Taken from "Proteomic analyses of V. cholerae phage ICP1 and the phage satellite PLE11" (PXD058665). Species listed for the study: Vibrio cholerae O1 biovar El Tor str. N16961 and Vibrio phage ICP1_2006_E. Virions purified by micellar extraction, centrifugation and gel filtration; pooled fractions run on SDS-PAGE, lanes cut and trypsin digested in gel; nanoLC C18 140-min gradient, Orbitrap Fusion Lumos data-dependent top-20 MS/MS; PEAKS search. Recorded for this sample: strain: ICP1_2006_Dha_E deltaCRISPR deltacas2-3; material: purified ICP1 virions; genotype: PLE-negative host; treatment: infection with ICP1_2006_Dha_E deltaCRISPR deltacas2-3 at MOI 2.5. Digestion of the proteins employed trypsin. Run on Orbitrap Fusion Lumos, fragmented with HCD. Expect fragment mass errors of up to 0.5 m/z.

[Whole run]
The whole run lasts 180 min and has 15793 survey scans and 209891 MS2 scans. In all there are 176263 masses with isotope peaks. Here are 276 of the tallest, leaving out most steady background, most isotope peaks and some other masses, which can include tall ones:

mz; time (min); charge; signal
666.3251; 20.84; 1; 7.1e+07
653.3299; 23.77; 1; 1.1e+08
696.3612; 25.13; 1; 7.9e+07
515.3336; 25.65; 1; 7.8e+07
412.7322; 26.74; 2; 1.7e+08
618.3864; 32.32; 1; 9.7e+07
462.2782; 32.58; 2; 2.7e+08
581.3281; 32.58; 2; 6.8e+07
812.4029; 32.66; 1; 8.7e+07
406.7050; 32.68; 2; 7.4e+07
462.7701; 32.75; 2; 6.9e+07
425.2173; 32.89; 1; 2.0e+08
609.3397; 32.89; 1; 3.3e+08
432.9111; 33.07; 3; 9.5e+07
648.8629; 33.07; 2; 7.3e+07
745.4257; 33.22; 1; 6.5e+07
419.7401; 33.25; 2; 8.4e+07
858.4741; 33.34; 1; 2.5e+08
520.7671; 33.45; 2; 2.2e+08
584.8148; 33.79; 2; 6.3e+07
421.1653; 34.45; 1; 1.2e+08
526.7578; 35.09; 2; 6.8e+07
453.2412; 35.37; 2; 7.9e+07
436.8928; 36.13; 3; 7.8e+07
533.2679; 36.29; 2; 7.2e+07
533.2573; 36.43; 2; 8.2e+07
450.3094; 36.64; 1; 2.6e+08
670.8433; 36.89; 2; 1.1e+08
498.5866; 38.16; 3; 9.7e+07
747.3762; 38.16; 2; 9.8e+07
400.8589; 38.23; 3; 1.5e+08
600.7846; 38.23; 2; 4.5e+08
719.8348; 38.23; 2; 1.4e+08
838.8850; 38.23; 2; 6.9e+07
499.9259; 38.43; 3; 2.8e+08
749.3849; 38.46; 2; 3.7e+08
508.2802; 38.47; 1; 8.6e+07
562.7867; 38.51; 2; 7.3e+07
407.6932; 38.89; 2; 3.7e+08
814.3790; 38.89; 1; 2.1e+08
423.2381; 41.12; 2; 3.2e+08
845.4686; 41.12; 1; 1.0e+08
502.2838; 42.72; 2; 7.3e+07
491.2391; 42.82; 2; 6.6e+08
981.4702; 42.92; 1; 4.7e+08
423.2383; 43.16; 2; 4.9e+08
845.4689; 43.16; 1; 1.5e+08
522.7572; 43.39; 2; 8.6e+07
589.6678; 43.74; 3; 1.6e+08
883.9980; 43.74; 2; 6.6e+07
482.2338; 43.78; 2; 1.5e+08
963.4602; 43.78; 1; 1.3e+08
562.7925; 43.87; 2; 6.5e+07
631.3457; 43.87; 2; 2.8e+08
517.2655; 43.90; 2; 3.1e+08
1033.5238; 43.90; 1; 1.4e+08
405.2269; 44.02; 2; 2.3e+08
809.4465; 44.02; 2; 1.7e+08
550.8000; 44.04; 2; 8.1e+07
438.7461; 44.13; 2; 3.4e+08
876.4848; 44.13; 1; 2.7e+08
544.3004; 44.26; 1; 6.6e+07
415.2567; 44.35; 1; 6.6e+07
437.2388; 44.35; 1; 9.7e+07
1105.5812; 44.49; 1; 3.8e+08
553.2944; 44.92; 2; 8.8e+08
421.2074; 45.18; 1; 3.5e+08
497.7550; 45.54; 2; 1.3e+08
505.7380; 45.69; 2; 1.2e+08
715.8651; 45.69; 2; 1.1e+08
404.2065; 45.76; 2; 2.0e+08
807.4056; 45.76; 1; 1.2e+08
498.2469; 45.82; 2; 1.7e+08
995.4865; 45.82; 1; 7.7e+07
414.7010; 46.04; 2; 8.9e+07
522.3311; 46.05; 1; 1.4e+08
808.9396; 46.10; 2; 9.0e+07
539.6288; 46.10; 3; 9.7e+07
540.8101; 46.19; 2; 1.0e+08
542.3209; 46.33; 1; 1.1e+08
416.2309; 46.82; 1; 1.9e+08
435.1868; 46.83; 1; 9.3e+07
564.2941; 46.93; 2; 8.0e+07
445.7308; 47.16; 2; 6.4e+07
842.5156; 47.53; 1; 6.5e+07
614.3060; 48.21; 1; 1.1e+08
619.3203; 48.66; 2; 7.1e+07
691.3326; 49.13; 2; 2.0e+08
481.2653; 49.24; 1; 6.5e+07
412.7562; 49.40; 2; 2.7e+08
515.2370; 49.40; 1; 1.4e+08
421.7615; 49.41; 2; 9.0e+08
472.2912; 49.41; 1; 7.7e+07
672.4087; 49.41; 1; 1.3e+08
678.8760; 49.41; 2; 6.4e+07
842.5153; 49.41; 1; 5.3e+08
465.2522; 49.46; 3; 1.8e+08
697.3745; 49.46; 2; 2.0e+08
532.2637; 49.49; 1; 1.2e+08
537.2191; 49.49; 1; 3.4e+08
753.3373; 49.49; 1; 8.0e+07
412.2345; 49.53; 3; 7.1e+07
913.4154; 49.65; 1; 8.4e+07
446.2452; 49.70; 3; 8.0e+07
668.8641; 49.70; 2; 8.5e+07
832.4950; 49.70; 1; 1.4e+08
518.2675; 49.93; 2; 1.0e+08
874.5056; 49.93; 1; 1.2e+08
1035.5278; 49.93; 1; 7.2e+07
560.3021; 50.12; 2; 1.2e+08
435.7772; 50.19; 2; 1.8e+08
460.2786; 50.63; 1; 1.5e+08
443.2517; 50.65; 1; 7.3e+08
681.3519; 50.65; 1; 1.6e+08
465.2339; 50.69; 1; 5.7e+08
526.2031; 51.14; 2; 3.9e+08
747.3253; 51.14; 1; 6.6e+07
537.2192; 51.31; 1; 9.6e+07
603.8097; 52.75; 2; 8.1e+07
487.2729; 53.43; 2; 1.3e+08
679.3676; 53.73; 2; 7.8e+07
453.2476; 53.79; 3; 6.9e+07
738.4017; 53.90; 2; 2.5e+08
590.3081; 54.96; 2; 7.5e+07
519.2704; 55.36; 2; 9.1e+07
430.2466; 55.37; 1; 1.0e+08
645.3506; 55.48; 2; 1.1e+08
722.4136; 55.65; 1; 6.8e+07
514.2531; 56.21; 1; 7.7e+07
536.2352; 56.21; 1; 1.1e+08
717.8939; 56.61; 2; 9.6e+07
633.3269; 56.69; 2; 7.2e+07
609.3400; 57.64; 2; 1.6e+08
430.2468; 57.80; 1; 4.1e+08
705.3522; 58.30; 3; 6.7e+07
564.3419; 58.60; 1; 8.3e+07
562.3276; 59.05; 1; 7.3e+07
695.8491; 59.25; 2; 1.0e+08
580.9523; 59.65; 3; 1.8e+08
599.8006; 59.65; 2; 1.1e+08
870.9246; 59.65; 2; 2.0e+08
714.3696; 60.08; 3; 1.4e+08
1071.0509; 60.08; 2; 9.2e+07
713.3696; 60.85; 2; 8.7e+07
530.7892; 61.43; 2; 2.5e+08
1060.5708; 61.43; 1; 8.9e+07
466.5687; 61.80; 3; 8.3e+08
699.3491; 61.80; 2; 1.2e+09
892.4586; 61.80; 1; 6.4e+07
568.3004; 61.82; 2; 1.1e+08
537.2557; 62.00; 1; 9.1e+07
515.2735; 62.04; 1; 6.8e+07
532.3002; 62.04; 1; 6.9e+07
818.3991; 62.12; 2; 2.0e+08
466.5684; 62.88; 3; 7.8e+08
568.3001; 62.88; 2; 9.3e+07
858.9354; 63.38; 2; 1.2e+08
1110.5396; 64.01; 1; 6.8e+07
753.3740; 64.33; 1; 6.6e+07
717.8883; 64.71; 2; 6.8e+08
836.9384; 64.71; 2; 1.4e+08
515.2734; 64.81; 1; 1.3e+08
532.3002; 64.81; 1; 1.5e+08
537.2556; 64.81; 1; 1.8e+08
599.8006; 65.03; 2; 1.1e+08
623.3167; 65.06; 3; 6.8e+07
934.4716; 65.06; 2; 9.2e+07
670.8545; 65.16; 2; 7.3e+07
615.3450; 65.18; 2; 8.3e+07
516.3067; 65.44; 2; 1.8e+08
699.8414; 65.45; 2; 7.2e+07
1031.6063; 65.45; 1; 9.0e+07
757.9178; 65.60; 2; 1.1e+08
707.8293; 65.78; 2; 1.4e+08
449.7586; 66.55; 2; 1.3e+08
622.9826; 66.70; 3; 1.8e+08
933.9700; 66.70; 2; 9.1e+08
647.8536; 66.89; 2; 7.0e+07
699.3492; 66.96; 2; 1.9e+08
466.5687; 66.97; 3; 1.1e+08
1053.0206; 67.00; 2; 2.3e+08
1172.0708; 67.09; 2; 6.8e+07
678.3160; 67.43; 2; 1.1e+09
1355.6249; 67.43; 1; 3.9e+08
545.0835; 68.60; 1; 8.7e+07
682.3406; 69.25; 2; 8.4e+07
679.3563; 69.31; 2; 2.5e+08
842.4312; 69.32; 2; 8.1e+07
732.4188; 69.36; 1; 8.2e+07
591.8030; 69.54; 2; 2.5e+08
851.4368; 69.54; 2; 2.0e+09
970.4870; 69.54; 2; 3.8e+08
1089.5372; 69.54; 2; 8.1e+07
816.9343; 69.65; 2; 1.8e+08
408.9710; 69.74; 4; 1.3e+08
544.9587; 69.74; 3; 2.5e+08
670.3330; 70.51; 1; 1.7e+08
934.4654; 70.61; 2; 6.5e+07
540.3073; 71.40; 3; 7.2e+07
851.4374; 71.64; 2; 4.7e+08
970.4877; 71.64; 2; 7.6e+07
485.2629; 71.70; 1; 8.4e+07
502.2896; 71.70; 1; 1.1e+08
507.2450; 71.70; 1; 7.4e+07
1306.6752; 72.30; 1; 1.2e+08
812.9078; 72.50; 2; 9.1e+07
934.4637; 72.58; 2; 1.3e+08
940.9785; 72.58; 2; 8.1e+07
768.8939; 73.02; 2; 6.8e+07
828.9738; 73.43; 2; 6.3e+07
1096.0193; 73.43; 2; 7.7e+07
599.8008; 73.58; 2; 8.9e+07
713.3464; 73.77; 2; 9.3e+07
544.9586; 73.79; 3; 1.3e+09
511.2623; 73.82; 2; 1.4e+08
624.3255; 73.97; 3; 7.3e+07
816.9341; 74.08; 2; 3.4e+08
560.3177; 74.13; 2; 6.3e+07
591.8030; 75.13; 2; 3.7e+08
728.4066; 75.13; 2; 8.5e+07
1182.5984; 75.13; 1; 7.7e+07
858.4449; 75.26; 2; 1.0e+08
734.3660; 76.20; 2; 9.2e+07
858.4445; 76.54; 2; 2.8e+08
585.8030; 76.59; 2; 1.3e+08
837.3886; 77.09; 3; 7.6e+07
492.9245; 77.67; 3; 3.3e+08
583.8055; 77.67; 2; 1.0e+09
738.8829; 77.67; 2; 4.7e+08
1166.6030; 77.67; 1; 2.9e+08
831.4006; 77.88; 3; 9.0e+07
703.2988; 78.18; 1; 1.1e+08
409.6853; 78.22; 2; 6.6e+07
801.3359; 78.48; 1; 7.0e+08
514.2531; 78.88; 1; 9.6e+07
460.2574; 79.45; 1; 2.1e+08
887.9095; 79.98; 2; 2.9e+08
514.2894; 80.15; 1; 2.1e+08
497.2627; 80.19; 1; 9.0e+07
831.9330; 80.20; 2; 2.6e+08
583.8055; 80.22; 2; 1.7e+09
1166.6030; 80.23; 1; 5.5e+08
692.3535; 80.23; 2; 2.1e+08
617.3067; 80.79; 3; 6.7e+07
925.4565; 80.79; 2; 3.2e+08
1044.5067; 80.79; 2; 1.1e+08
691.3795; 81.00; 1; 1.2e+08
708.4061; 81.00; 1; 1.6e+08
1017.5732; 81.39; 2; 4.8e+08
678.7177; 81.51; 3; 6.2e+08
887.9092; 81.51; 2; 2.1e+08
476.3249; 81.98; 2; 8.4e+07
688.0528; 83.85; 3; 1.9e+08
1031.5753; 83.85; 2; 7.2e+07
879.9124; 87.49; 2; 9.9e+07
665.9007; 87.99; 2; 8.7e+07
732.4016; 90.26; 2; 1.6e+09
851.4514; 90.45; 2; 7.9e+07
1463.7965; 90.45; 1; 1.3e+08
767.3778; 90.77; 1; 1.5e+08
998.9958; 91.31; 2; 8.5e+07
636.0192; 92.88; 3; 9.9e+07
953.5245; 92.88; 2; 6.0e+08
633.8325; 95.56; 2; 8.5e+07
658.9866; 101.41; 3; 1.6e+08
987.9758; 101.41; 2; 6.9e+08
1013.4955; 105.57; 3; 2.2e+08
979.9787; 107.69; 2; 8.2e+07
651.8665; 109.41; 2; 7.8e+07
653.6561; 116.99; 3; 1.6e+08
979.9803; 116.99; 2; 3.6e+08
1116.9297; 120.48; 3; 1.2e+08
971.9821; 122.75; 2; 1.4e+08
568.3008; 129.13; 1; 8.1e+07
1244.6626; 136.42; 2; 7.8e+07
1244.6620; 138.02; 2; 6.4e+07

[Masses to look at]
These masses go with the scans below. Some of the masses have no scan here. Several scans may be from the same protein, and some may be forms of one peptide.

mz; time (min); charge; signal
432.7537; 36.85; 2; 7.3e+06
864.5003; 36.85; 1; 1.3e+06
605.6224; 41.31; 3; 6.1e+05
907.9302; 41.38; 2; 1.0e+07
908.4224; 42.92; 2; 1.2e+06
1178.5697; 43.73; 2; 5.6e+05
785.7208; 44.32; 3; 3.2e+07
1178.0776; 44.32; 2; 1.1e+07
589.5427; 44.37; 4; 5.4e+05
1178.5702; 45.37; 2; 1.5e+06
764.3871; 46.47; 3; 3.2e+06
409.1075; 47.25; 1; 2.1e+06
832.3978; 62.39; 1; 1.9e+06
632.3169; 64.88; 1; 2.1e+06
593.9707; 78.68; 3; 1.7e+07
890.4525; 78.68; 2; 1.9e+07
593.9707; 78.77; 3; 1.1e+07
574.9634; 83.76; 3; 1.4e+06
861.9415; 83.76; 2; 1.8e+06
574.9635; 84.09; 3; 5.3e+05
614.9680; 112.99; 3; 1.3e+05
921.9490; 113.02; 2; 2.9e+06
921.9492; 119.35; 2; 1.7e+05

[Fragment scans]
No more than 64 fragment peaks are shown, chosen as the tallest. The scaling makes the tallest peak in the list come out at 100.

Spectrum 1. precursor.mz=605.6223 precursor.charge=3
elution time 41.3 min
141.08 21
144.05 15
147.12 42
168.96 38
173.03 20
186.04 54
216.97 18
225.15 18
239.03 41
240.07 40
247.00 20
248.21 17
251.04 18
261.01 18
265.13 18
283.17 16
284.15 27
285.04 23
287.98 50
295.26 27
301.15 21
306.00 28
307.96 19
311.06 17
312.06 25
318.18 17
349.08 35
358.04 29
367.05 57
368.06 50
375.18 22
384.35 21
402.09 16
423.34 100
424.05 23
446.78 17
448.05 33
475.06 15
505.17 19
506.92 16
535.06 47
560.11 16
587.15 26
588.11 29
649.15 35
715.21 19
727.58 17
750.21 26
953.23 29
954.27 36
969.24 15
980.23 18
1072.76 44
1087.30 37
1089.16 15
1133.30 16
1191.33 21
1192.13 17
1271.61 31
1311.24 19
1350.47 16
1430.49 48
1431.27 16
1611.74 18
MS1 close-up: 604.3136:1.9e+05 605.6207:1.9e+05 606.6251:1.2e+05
Possible sequences:
1. GQDTVGQYSETNSVTTK, 99%
Protein: Uncharacterized protein ORF126 (ORF126, F1D1E9, Vibrio phage ICP1)
Fragment annotation: 186.04 (b2), 535.06 (y5), 147.12 (y1), 168.96 (b2-NH3), 349.08 (y3), 649.15 (y6), 448.05 (y4), 750.21 (y7), 301.15 (b3), 402.09 (b4)

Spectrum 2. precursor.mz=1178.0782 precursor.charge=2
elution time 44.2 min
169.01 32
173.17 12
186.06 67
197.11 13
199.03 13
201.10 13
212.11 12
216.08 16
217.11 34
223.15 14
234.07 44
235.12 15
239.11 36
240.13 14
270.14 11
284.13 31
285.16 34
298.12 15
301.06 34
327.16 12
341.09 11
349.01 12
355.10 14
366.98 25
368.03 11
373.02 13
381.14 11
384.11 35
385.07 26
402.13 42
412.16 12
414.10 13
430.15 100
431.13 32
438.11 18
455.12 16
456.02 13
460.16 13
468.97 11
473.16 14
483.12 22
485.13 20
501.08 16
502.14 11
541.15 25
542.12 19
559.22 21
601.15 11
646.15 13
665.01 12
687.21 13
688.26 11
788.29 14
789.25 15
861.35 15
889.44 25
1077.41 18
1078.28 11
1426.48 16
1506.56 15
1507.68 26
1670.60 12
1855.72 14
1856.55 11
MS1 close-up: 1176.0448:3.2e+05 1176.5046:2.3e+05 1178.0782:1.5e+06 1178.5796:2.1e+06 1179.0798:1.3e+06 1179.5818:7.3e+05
Against scan 1, this peptide measures about 540.30 Da heavier. The peaks in common include that scan's b2, b3 and b4. Shifted by that mass: scan 1's y1 to 687.21 (y6 here), y3 to 889.44 (y8 here).
Possible sequences:
1. GQDTVGQYSETNSVTTKEPVSK, 99%
Protein: Uncharacterized protein ORF126 (ORF126, F1D1E9, Vibrio phage ICP1)
Fragment annotation: 430.15 (y4), 186.06 (b2), 234.07 (y2), 402.13 (b4), 384.11 (b4-H2O), 217.11 (y2-NH3), 301.06 (b3), 431.13 (y4 isotope), 169.01 (b2-NH3), 284.13 (b3-NH3), 541.15 (b6-NH3), 889.44 (y8), 483.12 (b5-H2O), 559.22 (y5), 501.08 (b5), 216.08 (y2-H2O), 1506.56 (y14), 473.16 (a5), 788.29 (y7), 687.21 (y6), 412.16 (y4-H2O)

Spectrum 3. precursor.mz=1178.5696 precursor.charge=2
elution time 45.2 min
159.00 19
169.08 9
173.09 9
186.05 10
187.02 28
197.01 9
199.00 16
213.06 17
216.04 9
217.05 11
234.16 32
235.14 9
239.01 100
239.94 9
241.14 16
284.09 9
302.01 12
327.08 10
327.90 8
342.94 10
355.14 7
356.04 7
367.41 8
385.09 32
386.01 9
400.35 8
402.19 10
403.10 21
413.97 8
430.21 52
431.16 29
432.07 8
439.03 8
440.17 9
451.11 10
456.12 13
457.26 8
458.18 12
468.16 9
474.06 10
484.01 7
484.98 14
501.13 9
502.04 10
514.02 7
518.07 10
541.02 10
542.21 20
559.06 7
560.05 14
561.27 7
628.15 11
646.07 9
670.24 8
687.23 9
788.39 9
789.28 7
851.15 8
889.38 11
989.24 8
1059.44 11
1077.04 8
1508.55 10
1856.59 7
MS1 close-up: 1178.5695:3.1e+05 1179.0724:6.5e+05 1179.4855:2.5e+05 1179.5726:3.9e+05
Against scan 2, the neutral mass is about 0.98 Da heavier. The peaks in common include scan 2's y2, y4, y7 and y8.
Possible sequences:
1. GQ[Deamidated]DTVGQYSETNSVTTKEPVSK, 95%
Protein: Uncharacterized protein ORF126 (ORF126, F1D1E9, Vibrio phage ICP1)
Fragment annotation: 430.21 (y4), 234.16 (y2), 385.09 (b4-H2O), 187.02 (b2), 403.10 (b4), 542.21 (b6-NH3 or y5-NH3), 159.00 (a2), 302.01 (b3), 889.38 (y8), 217.05 (y2-NH3), 502.04 (b5), 788.39 (y7), 687.23 (b7), 646.07 (y12 2+), 284.09 (b3-H2O), 169.08 (b2-H2O), 216.04 (y2-H2O), 670.24 (b7-NH3), 484.01 (b5-H2O), 559.06 (b6)

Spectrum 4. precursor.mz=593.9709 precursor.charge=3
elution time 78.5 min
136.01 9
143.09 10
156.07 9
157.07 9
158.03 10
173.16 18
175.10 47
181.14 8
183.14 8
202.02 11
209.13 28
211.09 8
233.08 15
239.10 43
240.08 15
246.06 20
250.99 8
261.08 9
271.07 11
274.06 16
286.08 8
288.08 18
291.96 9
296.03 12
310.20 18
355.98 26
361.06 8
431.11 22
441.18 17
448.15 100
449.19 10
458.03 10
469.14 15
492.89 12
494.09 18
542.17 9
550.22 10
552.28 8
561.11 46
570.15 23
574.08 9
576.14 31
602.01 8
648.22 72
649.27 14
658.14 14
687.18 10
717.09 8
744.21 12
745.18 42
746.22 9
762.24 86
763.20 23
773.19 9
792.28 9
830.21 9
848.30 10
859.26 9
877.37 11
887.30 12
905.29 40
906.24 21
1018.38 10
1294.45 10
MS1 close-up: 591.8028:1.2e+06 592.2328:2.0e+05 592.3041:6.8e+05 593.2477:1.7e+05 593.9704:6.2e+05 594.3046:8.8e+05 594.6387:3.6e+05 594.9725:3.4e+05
Possible sequences:
1. IFAHTYDGLNSLC[Carbamidomethyl]LR, 99%
Protein: Uncharacterized protein ORF126 (ORF126, F1D1E9, Vibrio phage ICP1)
Fragment annotation: 448.15 (y3), 762.24 (y6), 648.22 (y5), 175.10 (y1), 561.11 (y4), 905.29 (b8), 570.15 (b5), 763.20 (y6 isotope), 431.11 (y3-NH3), 906.24 (b8 isotope), 288.08 (y2), 441.18 (a4), 469.14 (b4), 233.08 (a2), 649.27 (y5 isotope), 887.30 (b8-H2O), 271.07 (y2-NH3), 1294.45 (y11-NH3), 1018.38 (b9), 848.30 (b7), 449.19 (y3 isotope), 136.01 (immonium Y), 261.08 (b2), 542.17 (a5), 552.28 (b5-H2O), 286.08 (b5 2+)

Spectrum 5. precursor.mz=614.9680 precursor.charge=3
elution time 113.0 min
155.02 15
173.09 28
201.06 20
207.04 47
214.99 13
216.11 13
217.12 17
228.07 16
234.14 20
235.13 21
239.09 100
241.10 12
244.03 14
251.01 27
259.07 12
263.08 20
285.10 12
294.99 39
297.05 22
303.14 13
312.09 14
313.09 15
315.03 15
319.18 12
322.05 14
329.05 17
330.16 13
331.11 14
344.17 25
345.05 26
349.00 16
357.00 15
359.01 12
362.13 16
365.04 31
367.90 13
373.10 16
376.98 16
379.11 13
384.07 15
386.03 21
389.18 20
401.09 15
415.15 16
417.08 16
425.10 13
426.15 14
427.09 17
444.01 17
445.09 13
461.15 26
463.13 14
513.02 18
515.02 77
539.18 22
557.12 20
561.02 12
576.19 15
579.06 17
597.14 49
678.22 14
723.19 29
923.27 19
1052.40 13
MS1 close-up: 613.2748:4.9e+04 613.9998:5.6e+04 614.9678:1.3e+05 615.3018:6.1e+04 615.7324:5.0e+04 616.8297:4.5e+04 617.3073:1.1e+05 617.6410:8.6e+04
Possible sequences:
1. SFSLNELEAEFDVQSK, 99%
Protein: Uncharacterized protein ORF126 (ORF126, F1D1E9, Vibrio phage ICP1)
Fragment annotation: 207.04 (a2), 723.19 (y6), 345.05 (y3-NH3), 461.15 (y4), 235.13 (b2), 234.14 (y2), 923.27 (y8), 417.08 (b4-H2O), 362.13 (y3), 576.19 (y5), 678.22 (b6), 322.05 (b3), 1052.40 (y9)

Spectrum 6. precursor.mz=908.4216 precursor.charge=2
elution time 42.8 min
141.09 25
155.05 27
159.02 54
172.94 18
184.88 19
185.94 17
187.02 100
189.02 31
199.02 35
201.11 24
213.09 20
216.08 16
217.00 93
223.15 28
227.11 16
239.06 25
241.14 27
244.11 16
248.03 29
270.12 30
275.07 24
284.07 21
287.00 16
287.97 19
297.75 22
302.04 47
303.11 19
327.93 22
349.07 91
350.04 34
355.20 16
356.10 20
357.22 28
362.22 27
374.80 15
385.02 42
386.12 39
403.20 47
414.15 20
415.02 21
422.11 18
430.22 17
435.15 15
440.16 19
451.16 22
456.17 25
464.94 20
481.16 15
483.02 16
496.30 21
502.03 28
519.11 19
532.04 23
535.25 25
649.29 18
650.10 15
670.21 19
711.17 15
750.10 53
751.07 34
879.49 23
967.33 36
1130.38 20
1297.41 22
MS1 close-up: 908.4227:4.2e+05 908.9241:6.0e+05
Against scan 1, this peptide measures about 0.98 Da heavier. Shared peaks include scan 1's y3, y5, y6 and y7.
Possible sequences:
1. GQ[Deamidated]DTVGQYSETNSVTTK, 98%
Protein: Uncharacterized protein ORF126 (ORF126, F1D1E9, Vibrio phage ICP1)
Fragment annotation: 187.02 (b2), 349.07 (y3), 159.02 (a2), 750.10 (y7), 302.04 (b3), 403.20 (b4), 385.02 (b4-H2O), 248.03 (y2), 502.03 (b5), 535.25 (y5), 879.49 (y8), 1297.41 (y12-NH3), 284.07 (b3-H2O), 670.21 (b7-NH3), 440.16 (y8 2+), 649.29 (y6), 430.22 (y4-H2O)

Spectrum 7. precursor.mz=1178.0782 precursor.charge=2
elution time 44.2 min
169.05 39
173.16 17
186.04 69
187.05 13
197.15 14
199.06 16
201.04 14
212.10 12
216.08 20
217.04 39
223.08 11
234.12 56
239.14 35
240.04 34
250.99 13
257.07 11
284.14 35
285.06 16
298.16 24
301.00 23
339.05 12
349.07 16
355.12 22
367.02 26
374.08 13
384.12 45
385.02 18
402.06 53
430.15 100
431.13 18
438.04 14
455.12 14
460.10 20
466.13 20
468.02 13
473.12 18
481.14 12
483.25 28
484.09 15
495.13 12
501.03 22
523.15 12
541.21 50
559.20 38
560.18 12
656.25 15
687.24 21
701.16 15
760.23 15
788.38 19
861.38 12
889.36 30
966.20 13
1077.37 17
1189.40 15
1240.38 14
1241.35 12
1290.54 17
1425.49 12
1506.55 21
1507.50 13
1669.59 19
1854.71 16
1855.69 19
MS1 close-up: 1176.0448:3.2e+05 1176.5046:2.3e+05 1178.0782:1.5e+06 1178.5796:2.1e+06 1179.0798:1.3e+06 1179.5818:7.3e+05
Same precursor as scan 2 and at about the same time. The peaks in common include that scan's b5, y2, y4, y5, y6, y7, y8 and y14.
Possible sequences:
1. GQDTVGQYSETNSVTTKEPVSK, 99%
Protein: Uncharacterized protein ORF126 (ORF126, F1D1E9, Vibrio phage ICP1)
Fragment annotation: 430.15 (y4), 186.04 (b2), 234.12 (y2), 402.06 (b4), 541.21 (b6-NH3 or y5-H2O), 384.12 (b4-H2O), 169.05 (b2-NH3), 217.04 (y2-NH3), 559.20 (y5), 284.14 (b3-NH3), 889.36 (y8), 483.25 (b5-H2O), 301.00 (b3), 501.03 (b5), 1506.55 (y14), 687.24 (y6), 216.08 (y2-H2O), 1855.69 (y17 isotope), 788.38 (y7), 1669.59 (y15), 473.12 (a5), 431.13 (y4 isotope), 1290.54 (y12), 1854.71 (y17), 1189.40 (y11), 1507.50 (y14 isotope), 374.08 (a4), 560.18 (y5 isotope)

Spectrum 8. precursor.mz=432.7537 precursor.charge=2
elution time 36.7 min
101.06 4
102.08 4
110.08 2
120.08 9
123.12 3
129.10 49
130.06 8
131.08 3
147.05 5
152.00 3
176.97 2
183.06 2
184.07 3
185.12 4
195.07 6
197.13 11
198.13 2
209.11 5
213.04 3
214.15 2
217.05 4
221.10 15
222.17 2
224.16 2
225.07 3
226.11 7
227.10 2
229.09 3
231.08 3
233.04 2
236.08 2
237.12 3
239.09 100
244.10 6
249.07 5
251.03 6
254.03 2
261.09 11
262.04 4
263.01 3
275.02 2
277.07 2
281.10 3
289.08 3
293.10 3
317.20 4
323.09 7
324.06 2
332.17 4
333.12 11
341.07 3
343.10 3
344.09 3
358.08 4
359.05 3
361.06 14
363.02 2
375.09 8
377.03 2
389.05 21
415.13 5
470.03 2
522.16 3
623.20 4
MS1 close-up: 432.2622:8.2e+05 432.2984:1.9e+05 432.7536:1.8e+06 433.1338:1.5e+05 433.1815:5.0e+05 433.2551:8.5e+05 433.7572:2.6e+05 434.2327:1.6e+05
Possible sequences:
1. KITFNNK, 90%
Protein: Uncharacterized protein ORF126 (ORF126, F1D1E9, Vibrio phage ICP1)
Fragment annotation: 129.10 (y1-H2O), 261.09 (y2), 120.08 (immonium F), 375.09 (y3), 244.10 (y2-NH3), 147.05 (y1), 101.06 (a1), 623.20 (y5), 522.16 (y4), 343.10 (b3), 225.07 (b2-NH3), 224.16 (b2-H2O)

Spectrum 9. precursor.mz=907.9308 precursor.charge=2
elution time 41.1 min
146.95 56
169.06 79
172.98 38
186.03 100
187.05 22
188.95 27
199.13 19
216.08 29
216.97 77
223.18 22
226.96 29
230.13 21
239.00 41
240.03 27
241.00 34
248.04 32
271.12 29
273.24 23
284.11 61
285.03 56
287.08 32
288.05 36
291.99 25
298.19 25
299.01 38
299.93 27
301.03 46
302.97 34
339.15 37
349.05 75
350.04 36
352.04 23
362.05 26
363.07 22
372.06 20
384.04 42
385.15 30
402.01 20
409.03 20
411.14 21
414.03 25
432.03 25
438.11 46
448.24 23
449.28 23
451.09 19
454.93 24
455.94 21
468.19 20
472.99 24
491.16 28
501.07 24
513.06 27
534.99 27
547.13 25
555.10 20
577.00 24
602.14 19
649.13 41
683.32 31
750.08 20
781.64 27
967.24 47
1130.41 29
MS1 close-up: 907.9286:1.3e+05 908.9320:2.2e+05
Same neutral mass as scan 1, at another charge and at about the same time. Recurring here: that scan's b2, b3, b4, y1, y3, y4 and y6.
Possible sequences:
1. GQDTVGQYSETNSVTTK, 99%
Protein: Uncharacterized protein ORF126 (ORF126, F1D1E9, Vibrio phage ICP1)
Fragment annotation: 186.03 (b2), 349.05 (y3), 146.95 (y1), 301.03 (b3), 384.04 (b4-H2O), 649.13 (y6), 248.04 (y2), 501.07 (b5), 448.24 (y4), 230.13 (y2-H2O), 402.01 (b4)

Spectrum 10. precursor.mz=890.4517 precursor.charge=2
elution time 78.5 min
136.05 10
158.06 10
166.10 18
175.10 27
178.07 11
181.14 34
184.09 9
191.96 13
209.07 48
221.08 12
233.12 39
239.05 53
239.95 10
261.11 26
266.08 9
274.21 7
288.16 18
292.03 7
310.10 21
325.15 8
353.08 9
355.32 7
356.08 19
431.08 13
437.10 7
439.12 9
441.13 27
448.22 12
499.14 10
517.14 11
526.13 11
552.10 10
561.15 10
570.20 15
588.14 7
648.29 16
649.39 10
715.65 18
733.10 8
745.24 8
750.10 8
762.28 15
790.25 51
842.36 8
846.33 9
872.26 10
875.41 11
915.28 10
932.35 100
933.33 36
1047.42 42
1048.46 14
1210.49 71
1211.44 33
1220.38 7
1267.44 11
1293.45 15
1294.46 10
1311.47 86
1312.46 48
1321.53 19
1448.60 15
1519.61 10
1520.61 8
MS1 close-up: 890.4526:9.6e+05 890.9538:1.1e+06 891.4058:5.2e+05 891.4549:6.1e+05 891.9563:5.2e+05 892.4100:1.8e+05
Same neutral mass as scan 4, at another charge and at about the same time. The peaks in common include scan 4's b2, b5, y1, y2, y3, y4, y5 and y6.
Possible sequences:
1. IFAHTYDGLNSLC[Carbamidomethyl]LR, 99%
Protein: Uncharacterized protein ORF126 (ORF126, F1D1E9, Vibrio phage ICP1)
Fragment annotation: 932.35 (y8), 1311.47 (y11), 1210.49 (y10), 1312.46 (y11 isotope), 1047.42 (y9), 233.12 (a2), 933.33 (y8 isotope), 1211.44 (y10 isotope), 175.10 (y1), 441.13 (a4), 261.11 (b2), 288.16 (y2), 648.29 (y5), 1293.45 (y11-H2O), 570.20 (b5), 1448.60 (y12), 762.28 (y6), 1048.46 (y9 isotope), 431.08 (y3-NH3), 448.22 (y3), 875.41 (y7), 1519.61 (y13), 1294.46 (y11-H2O isotope), 136.05 (immonium Y), 552.10 (b5-H2O), 561.15 (y4), 158.06 (y1-NH3), 733.10 (b6), 1520.61 (y13 isotope), 745.24 (y6-NH3)

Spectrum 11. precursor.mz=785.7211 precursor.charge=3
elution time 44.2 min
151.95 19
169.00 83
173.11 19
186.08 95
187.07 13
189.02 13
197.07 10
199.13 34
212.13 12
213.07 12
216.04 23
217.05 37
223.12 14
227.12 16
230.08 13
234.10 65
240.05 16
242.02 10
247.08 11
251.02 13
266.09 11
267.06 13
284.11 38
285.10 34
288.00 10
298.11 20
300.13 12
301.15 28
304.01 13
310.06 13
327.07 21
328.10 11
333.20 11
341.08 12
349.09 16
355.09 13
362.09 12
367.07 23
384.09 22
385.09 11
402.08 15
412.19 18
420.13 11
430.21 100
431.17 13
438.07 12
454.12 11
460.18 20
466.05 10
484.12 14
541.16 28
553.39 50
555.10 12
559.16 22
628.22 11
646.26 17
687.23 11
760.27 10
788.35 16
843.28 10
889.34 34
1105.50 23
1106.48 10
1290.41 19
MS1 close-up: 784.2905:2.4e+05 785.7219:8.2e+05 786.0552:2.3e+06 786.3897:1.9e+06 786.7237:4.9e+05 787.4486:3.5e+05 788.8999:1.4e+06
Same neutral mass as scan 2, at another charge and at about the same time. Recurring here: that scan's b3, b4, y2, y4, y5, y6, y7 and y8.
Possible sequences:
1. GQDTVGQYSETNSVTTKEPVSK, 99%
Protein: Uncharacterized protein ORF126 (ORF126, F1D1E9, Vibrio phage ICP1)
Fragment annotation: 430.21 (y4), 186.08 (b2), 169.00 (b2-NH3), 234.10 (y2), 284.11 (b3-NH3), 217.05 (y2-NH3), 889.34 (y8), 541.16 (b6-NH3 or y5-H2O), 301.15 (b3), 216.04 (y2-H2O or y4 2+), 1105.50 (b21 2+), 559.16 (y5), 384.09 (b4-H2O), 412.19 (y4-H2O), 788.35 (y7), 402.08 (b4), 484.12 (b5-NH3), 431.17 (y4 isotope), 687.23 (y6), 333.20 (y3)

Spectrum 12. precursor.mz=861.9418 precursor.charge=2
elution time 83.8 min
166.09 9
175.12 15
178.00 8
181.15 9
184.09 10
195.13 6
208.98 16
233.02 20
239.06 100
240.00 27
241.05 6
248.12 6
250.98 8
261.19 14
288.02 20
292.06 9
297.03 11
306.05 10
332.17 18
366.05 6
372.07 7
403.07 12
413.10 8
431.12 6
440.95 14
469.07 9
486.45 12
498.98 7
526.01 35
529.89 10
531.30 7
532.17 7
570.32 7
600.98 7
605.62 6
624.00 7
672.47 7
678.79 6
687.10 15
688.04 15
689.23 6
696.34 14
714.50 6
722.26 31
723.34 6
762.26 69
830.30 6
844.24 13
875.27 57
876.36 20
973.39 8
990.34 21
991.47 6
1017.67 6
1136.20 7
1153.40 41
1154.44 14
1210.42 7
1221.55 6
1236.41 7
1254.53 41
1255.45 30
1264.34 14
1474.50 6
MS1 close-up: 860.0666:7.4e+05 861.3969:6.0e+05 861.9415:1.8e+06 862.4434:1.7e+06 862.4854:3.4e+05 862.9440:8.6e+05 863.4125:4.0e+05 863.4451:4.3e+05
Compared with scan 10, this peptide measures about 57.02 Da lighter. The peaks in common include that scan's b2, b5, y1 and y2. Shifted by that mass: scan 10's y8 to 875.27, y9 to 990.34, y10 to 1153.40, y11 to 1254.53.
Possible sequences:
1. IFAHTYDGLNSLCLR, 99%
Protein: Uncharacterized protein ORF126 (ORF126, F1D1E9, Vibrio phage ICP1)
Fragment annotation: 875.27 (y8), 1153.40 (y10), 1254.53 (y11), 1255.45 (y11 isotope), 990.34 (y9), 233.02 (a2), 876.36 (y8 isotope), 288.02 (y2), 332.17 (b3), 687.10 (y6-H2O or y12-H2O 2+), 175.12 (y1), 440.95 (a4), 261.19 (b2), 696.34 (y12 2+), 1154.44 (y10 isotope), 469.07 (b4), 973.39 (y9-NH3), 570.32 (b5), 1236.41 (y11-H2O), 991.47 (y9 isotope), 830.30 (b7-H2O)

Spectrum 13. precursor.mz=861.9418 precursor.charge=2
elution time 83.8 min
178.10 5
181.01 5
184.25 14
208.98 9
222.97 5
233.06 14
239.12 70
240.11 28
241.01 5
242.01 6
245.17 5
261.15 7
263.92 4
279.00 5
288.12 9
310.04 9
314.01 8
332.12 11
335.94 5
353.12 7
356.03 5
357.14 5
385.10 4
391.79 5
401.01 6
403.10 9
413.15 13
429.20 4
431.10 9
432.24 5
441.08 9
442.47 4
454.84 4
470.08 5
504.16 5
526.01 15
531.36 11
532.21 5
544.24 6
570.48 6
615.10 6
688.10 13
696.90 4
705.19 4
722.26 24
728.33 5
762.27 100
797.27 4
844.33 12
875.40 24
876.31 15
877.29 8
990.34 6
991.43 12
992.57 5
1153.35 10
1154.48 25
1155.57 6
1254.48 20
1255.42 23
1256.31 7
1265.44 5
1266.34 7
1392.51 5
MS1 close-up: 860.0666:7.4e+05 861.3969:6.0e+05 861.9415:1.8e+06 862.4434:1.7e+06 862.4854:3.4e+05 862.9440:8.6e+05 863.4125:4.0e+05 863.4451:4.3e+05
Same precursor as scan 12 and at about the same time. The peaks in common include that scan's b2, b3, y2, y8, y10 and y11.
Possible sequences:
1. IFAHTYDGLNSLCLR, 99%
Protein: Uncharacterized protein ORF126 (ORF126, F1D1E9, Vibrio phage ICP1)
Fragment annotation: 875.40 (y8), 1254.48 (y11), 876.31 (y8 isotope), 233.06 (a2), 332.12 (b3), 1153.35 (y10), 288.12 (y2), 314.01 (b3-H2O), 261.15 (b2), 504.16 (y4), 429.20 (y8-H2O 2+)

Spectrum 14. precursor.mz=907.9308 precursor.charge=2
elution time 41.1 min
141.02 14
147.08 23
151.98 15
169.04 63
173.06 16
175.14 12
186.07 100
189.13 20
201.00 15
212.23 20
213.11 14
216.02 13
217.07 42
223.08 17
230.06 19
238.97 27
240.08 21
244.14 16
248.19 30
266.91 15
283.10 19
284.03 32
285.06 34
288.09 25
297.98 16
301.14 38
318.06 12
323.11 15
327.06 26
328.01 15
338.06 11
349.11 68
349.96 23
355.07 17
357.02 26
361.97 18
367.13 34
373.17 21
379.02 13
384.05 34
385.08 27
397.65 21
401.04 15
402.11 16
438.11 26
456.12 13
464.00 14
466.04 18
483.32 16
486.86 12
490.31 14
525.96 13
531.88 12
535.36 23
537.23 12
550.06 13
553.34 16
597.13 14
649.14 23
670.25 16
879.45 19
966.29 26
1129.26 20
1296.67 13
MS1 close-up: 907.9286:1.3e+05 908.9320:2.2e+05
The same precursor as scan 9 and at about the same time. The peaks in common include scan 9's b2, b3, b4, y1, y2 and y3.
Possible sequences:
1. GQDTVGQYSETNSVTTK, 99%
Protein: Uncharacterized protein ORF126 (ORF126, F1D1E9, Vibrio phage ICP1)
Fragment annotation: 186.07 (b2), 349.11 (y3), 169.04 (b2-NH3), 301.14 (b3), 384.05 (b4-H2O), 284.03 (b3-NH3), 248.19 (y2), 966.29 (y9), 147.08 (y1), 535.36 (y5), 879.45 (y8), 230.06 (y2-H2O), 283.10 (b3-H2O), 483.32 (b5-H2O), 402.11 (b4), 1296.67 (y12-H2O)

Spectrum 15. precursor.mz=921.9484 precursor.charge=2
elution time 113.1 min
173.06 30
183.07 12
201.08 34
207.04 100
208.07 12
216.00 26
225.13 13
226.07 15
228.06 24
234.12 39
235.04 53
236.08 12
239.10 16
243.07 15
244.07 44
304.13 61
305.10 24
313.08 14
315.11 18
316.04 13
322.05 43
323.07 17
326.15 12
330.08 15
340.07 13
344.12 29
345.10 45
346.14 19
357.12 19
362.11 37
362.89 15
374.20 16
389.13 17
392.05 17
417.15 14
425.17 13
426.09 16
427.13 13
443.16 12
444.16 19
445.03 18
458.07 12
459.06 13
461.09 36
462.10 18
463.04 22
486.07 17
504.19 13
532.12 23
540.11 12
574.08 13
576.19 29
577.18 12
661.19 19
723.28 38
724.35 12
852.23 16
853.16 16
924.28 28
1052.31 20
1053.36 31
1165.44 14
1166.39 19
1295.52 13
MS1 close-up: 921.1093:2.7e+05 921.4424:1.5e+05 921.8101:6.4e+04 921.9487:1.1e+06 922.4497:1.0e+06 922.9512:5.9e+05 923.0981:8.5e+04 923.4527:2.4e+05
The same neutral mass as scan 5, at another charge and at about the same time. The peaks in common include scan 5's b2, b3, y2, y3, y4, y5, y6 and y9.
Possible sequences:
1. SFSLNELEAEFDVQSK, 99%
Protein: Uncharacterized protein ORF126 (ORF126, F1D1E9, Vibrio phage ICP1)
Fragment annotation: 207.04 (a2), 304.13 (b3-H2O), 235.04 (b2), 345.10 (y3-NH3), 322.05 (b3), 234.12 (y2), 723.28 (y6), 362.11 (y3), 461.09 (y4), 344.12 (y3-H2O), 576.19 (y5), 216.00 (y2-H2O), 532.12 (b5-NH3), 1052.31 (y9), 444.16 (y4-NH3), 661.19 (b6-NH3), 852.23 (y7), 417.15 (b4-H2O), 1165.44 (y10), 724.35 (y6 isotope), 577.18 (y5 isotope), 443.16 (y4-H2O)

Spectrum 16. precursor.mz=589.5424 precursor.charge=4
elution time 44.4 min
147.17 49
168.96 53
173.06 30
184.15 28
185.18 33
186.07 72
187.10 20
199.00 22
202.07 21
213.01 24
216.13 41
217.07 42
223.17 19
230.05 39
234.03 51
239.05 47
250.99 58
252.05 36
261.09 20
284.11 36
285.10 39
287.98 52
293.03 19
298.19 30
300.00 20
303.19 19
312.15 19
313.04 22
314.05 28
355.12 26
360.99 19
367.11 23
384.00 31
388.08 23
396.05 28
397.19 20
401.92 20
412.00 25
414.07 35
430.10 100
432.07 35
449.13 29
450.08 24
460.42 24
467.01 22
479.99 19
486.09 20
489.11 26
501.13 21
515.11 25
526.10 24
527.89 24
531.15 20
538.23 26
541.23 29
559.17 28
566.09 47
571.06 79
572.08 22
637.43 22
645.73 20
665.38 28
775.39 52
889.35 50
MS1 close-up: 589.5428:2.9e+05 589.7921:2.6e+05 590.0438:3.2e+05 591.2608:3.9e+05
The same neutral mass as scan 11, at another charge and at about the same time. Recurring here: that scan's b2, b4, y2, y4, y5 and y8.
Possible sequences:
1. GQDTVGQYSETNSVTTKEPVSK, 99%
Protein: Uncharacterized protein ORF126 (ORF126, F1D1E9, Vibrio phage ICP1)
Fragment annotation: 430.10 (y4), 186.07 (b2), 775.39 (b15-H2O 2+), 234.03 (y2), 889.35 (y8), 147.17 (y1), 541.23 (y5-H2O or b6-NH3), 559.17 (y5), 538.23 (y10 2+), 501.13 (b5), 401.92 (b4), 645.73 (y12 2+)

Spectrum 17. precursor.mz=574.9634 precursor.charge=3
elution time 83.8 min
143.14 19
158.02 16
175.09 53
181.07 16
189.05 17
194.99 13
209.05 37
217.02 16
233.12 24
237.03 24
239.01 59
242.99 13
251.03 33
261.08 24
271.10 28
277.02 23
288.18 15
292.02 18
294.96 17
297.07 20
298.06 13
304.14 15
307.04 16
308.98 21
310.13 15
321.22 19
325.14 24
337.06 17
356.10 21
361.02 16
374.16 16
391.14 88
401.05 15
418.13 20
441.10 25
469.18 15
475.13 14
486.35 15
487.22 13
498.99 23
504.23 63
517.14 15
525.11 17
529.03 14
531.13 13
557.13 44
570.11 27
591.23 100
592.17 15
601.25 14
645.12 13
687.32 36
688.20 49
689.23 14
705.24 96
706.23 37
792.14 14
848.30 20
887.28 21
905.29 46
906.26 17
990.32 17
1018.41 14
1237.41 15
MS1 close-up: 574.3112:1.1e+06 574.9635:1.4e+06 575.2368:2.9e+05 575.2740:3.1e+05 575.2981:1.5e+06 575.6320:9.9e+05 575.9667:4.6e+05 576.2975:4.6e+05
The same neutral mass as scan 12, in a different charge state and at about the same time. Shared peaks include scan 12's b2, b4, b5, y1, y2 and y9.
Possible sequences:
1. IFAHTYDGLNSLCLR, 99%
Protein: Uncharacterized protein ORF126 (ORF126, F1D1E9, Vibrio phage ICP1)
Fragment annotation: 591.23 (y5), 705.24 (y6), 391.14 (y3), 504.23 (y4), 175.09 (y1), 905.29 (b8), 706.23 (y6 isotope), 687.32 (y6-H2O or y12-H2O 2+), 271.10 (y2-NH3), 570.11 (b5), 233.12 (a2), 261.08 (b2), 887.28 (b8-H2O), 848.30 (b7), 906.26 (b8 isotope), 990.32 (y9), 158.02 (y1-NH3), 288.18 (y2), 469.18 (b4), 304.14 (a3), 592.17 (y5 isotope), 1018.41 (b9), 601.25 (b11-H2O 2+), 242.99 (b2-H2O)

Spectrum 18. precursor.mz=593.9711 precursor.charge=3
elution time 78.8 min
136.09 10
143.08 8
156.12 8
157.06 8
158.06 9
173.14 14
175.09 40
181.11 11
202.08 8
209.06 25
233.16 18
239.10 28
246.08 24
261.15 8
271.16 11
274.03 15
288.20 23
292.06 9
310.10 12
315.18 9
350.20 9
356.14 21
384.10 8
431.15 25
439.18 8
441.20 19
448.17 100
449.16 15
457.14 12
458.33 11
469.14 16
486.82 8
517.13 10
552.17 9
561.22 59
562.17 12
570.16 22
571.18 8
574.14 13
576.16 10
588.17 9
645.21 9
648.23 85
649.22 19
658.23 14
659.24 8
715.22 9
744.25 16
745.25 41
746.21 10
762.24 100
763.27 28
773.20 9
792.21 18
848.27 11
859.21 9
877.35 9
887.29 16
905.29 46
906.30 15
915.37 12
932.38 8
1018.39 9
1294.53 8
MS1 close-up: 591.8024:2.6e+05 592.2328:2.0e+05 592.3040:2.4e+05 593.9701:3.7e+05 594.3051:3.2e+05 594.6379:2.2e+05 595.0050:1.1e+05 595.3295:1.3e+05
Same precursor as scan 4 and at about the same time. Shared peaks include scan 4's b8, b9, y1, y2, y3, y4, y5 and y6.
Possible sequences:
1. IFAHTYDGLNSLC[Carbamidomethyl]LR, 99%
Protein: Uncharacterized protein ORF126 (ORF126, F1D1E9, Vibrio phage ICP1)
Fragment annotation: 762.24 (y6), 448.17 (y3), 648.23 (y5), 561.22 (y4), 905.29 (b8), 745.25 (y6-NH3), 175.09 (y1), 763.27 (y6 isotope), 431.15 (y3-NH3), 288.20 (y2), 570.16 (b5), 441.20 (a4), 649.22 (y5 isotope), 233.16 (a2), 469.14 (b4), 887.29 (b8-H2O), 744.25 (y6-H2O), 449.16 (y3 isotope), 906.30 (b8 isotope), 915.37 (y8-NH3), 562.17 (y4 isotope), 848.27 (b7), 746.21 (y6-NH3 isotope), 136.09 (immonium Y), 552.17 (b5-H2O), 1018.39 (b9), 588.17 (parent-H2O 3+), 715.22 (b6-H2O), 932.38 (y8), 1294.53 (y11-NH3), 261.15 (b2), 571.18 (b5 isotope)

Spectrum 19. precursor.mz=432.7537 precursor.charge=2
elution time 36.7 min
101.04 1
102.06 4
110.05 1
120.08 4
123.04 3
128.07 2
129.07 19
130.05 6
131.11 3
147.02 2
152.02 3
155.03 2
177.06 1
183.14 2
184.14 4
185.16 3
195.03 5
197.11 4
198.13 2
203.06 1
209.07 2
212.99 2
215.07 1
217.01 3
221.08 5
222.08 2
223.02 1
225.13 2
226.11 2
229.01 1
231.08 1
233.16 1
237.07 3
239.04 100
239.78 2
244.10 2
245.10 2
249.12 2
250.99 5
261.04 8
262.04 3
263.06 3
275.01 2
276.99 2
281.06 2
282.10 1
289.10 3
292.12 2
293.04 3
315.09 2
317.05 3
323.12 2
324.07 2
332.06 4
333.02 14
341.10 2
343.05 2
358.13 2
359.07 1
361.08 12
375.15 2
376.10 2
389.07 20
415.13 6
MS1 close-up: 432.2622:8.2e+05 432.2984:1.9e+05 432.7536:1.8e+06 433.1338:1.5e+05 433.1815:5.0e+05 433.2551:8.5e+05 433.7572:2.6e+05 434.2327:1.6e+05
Possible sequences: unidentified

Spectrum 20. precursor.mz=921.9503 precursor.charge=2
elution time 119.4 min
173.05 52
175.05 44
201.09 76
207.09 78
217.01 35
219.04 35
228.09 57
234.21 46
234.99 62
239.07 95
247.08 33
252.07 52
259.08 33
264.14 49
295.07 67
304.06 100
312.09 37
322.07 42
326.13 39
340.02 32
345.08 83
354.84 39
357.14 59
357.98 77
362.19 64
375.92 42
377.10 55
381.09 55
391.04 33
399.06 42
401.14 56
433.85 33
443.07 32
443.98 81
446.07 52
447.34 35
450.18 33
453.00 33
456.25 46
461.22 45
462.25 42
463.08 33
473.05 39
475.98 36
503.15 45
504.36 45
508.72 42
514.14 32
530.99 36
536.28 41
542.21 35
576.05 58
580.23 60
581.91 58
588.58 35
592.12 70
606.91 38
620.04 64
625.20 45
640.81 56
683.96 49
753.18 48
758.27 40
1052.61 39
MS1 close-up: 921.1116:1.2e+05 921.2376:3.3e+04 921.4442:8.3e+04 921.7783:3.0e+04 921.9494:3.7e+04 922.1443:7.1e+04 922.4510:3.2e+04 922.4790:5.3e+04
The same precursor as scan 15, but 6 min later. Shared peaks include scan 15's b2, b3, y2, y3, y4, y5 and y9.
Possible sequences:
1. SFSLNELEAEFDVQSK, 99%
Protein: Uncharacterized protein ORF126 (ORF126, F1D1E9, Vibrio phage ICP1)
Fragment annotation: 304.06 (b3-H2O), 207.09 (a2), 362.19 (y3), 234.99 (b2), 576.05 (y5), 234.21 (y2), 461.22 (y4), 322.07 (b3), 1052.61 (y9)

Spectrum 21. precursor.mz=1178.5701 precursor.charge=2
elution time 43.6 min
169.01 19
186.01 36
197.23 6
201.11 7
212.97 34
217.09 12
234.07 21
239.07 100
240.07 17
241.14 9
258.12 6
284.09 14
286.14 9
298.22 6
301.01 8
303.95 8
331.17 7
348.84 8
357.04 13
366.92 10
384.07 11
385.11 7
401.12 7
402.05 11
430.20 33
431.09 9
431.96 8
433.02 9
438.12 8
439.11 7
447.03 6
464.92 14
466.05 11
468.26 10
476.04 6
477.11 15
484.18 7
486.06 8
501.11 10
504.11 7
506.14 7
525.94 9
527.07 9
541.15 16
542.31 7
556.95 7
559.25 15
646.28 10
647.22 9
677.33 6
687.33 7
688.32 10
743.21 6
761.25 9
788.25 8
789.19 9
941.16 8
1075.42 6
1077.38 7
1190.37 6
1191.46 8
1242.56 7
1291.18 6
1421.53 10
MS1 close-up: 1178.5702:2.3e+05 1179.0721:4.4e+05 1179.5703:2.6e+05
The same precursor as scan 3, but 2 min earlier. A modification may sit on another residue here, which would move the fragments between the two sites. The peaks in common include scan 3's y2, y4, y7 and y12 2+.
Possible sequences:
1. GQDTVGQYSETN[Deamidated]SVTTKEPVSK, 85%
2. GQDTVGQ[Deamidated]YSETNSVTTKEPVSK, 10%
These differ only in where the modification sits.
Protein: Uncharacterized protein ORF126 (ORF126, F1D1E9, Vibrio phage ICP1)
Fragment annotation, taking the likeliest candidate: 186.01 (b2), 430.20 (y4), 234.07 (y2), 169.01 (b2-NH3), 541.15 (b6-NH3), 559.25 (y5), 284.09 (b3-NH3), 217.09 (y2-NH3), 402.05 (b4), 384.07 (b4-H2O), 501.11 (b5), 646.28 (y12 2+), 431.09 (y4 isotope), 301.01 (b3), 788.25 (y7), 687.33 (y6), 484.18 (b5-NH3), 1075.42 (y10)

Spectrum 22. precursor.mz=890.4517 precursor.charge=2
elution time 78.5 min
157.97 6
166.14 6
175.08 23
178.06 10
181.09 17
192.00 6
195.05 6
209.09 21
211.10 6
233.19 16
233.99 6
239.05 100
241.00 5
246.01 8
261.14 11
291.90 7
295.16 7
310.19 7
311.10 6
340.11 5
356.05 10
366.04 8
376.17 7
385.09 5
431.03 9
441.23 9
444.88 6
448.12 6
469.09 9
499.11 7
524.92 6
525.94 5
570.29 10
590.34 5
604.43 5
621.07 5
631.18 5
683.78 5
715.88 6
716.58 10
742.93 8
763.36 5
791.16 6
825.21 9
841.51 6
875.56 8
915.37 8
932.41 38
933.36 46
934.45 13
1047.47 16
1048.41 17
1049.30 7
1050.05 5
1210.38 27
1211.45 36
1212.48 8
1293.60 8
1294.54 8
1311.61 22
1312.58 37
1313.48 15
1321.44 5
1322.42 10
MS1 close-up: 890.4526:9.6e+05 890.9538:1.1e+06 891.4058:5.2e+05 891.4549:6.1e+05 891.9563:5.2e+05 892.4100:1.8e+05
The same precursor as scan 10 and at about the same time. Shared peaks include that scan's b2, b5, y1, y3, y7, y8, y9 and y11.
Possible sequences:
1. IFAHTYDGLNSLC[Carbamidomethyl]LR, 99%
Protein: Uncharacterized protein ORF126 (ORF126, F1D1E9, Vibrio phage ICP1)
Fragment annotation: 932.41 (y8), 175.08 (y1), 1311.61 (y11), 233.19 (a2), 1047.47 (y9), 261.14 (b2), 570.29 (b5), 441.23 (a4), 469.09 (b4), 1294.54 (y11-NH3), 1293.60 (y11-H2O), 875.56 (y7), 915.37 (y8-NH3), 715.88 (y12-H2O 2+), 157.97 (y1-NH3), 448.12 (y3)

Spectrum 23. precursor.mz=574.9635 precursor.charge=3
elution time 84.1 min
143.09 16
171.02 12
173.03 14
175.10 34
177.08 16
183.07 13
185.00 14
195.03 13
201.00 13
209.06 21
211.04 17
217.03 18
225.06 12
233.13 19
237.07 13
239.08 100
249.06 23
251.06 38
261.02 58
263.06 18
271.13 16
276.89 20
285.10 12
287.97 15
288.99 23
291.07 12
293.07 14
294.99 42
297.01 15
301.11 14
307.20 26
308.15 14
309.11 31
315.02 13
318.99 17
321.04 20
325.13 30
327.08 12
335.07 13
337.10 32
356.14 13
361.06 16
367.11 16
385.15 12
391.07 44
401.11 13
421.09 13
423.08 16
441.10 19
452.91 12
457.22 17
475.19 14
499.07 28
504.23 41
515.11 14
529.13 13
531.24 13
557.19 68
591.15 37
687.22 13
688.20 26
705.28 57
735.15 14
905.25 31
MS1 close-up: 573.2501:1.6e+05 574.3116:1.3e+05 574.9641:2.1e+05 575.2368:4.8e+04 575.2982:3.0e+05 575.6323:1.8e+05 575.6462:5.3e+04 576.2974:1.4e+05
The same precursor as scan 17 and at about the same time. Recurring here: that scan's b2, b8, y1, y2, y3, y4, y5 and y6.
Possible sequences:
1. IFAHTYDGLNSLCLR, 99%
Protein: Uncharacterized protein ORF126 (ORF126, F1D1E9, Vibrio phage ICP1)
Fragment annotation: 261.02 (b2), 705.28 (y6), 391.07 (y3), 504.23 (y4), 591.15 (y5), 175.10 (y1), 905.25 (b8), 688.20 (y6-NH3), 441.10 (a4), 233.13 (a2), 367.11 (b6 2+), 287.97 (y2), 687.22 (y6-H2O or y12-H2O 2+)

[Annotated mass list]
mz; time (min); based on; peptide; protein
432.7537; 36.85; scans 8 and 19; KITFNNK; ORF126
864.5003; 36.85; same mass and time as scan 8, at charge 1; KITFNNK; ORF126
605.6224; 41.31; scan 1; GQDTVGQYSETNSVTTK; ORF126
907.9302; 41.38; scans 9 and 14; GQDTVGQYSETNSVTTK; ORF126
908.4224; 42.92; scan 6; GQ[Deamidated]DTVGQYSETNSVTTK; ORF126
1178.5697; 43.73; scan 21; GQDTVGQYSETN[Deamidated]SVTTKEPVSK (site uncertain); ORF126
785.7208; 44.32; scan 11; GQDTVGQYSETNSVTTKEPVSK; ORF126
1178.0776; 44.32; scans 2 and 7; GQDTVGQYSETNSVTTKEPVSK; ORF126
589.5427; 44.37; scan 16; GQDTVGQYSETNSVTTKEPVSK; ORF126
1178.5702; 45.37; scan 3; GQ[Deamidated]DTVGQYSETNSVTTKEPVSK; ORF126
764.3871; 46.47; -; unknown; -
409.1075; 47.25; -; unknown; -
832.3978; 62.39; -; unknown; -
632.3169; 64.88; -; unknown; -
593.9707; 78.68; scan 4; IFAHTYDGLNSLC[Carbamidomethyl]LR; ORF126
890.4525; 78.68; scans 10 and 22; IFAHTYDGLNSLC[Carbamidomethyl]LR; ORF126
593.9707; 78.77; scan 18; IFAHTYDGLNSLC[Carbamidomethyl]LR; ORF126
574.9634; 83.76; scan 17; IFAHTYDGLNSLCLR; ORF126
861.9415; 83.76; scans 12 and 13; IFAHTYDGLNSLCLR; ORF126
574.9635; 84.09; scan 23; IFAHTYDGLNSLCLR; ORF126
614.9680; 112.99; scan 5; SFSLNELEAEFDVQSK; ORF126
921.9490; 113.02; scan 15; SFSLNELEAEFDVQSK; ORF126
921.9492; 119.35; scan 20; SFSLNELEAEFDVQSK; ORF126

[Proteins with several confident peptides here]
- Scans 1, 2, 3, 4, 5, 6, 7, 8, 9, 10, 11, 12, 13, 14, 15, 16, 17, 18, 20, 21, 22 and 23: 5 peptides of Uncharacterized protein ORF126 (ORF126, F1D1E9, Vibrio phage ICP1). These scans cover residues 48-78, 93-99 and 108-129 of its 185 residues.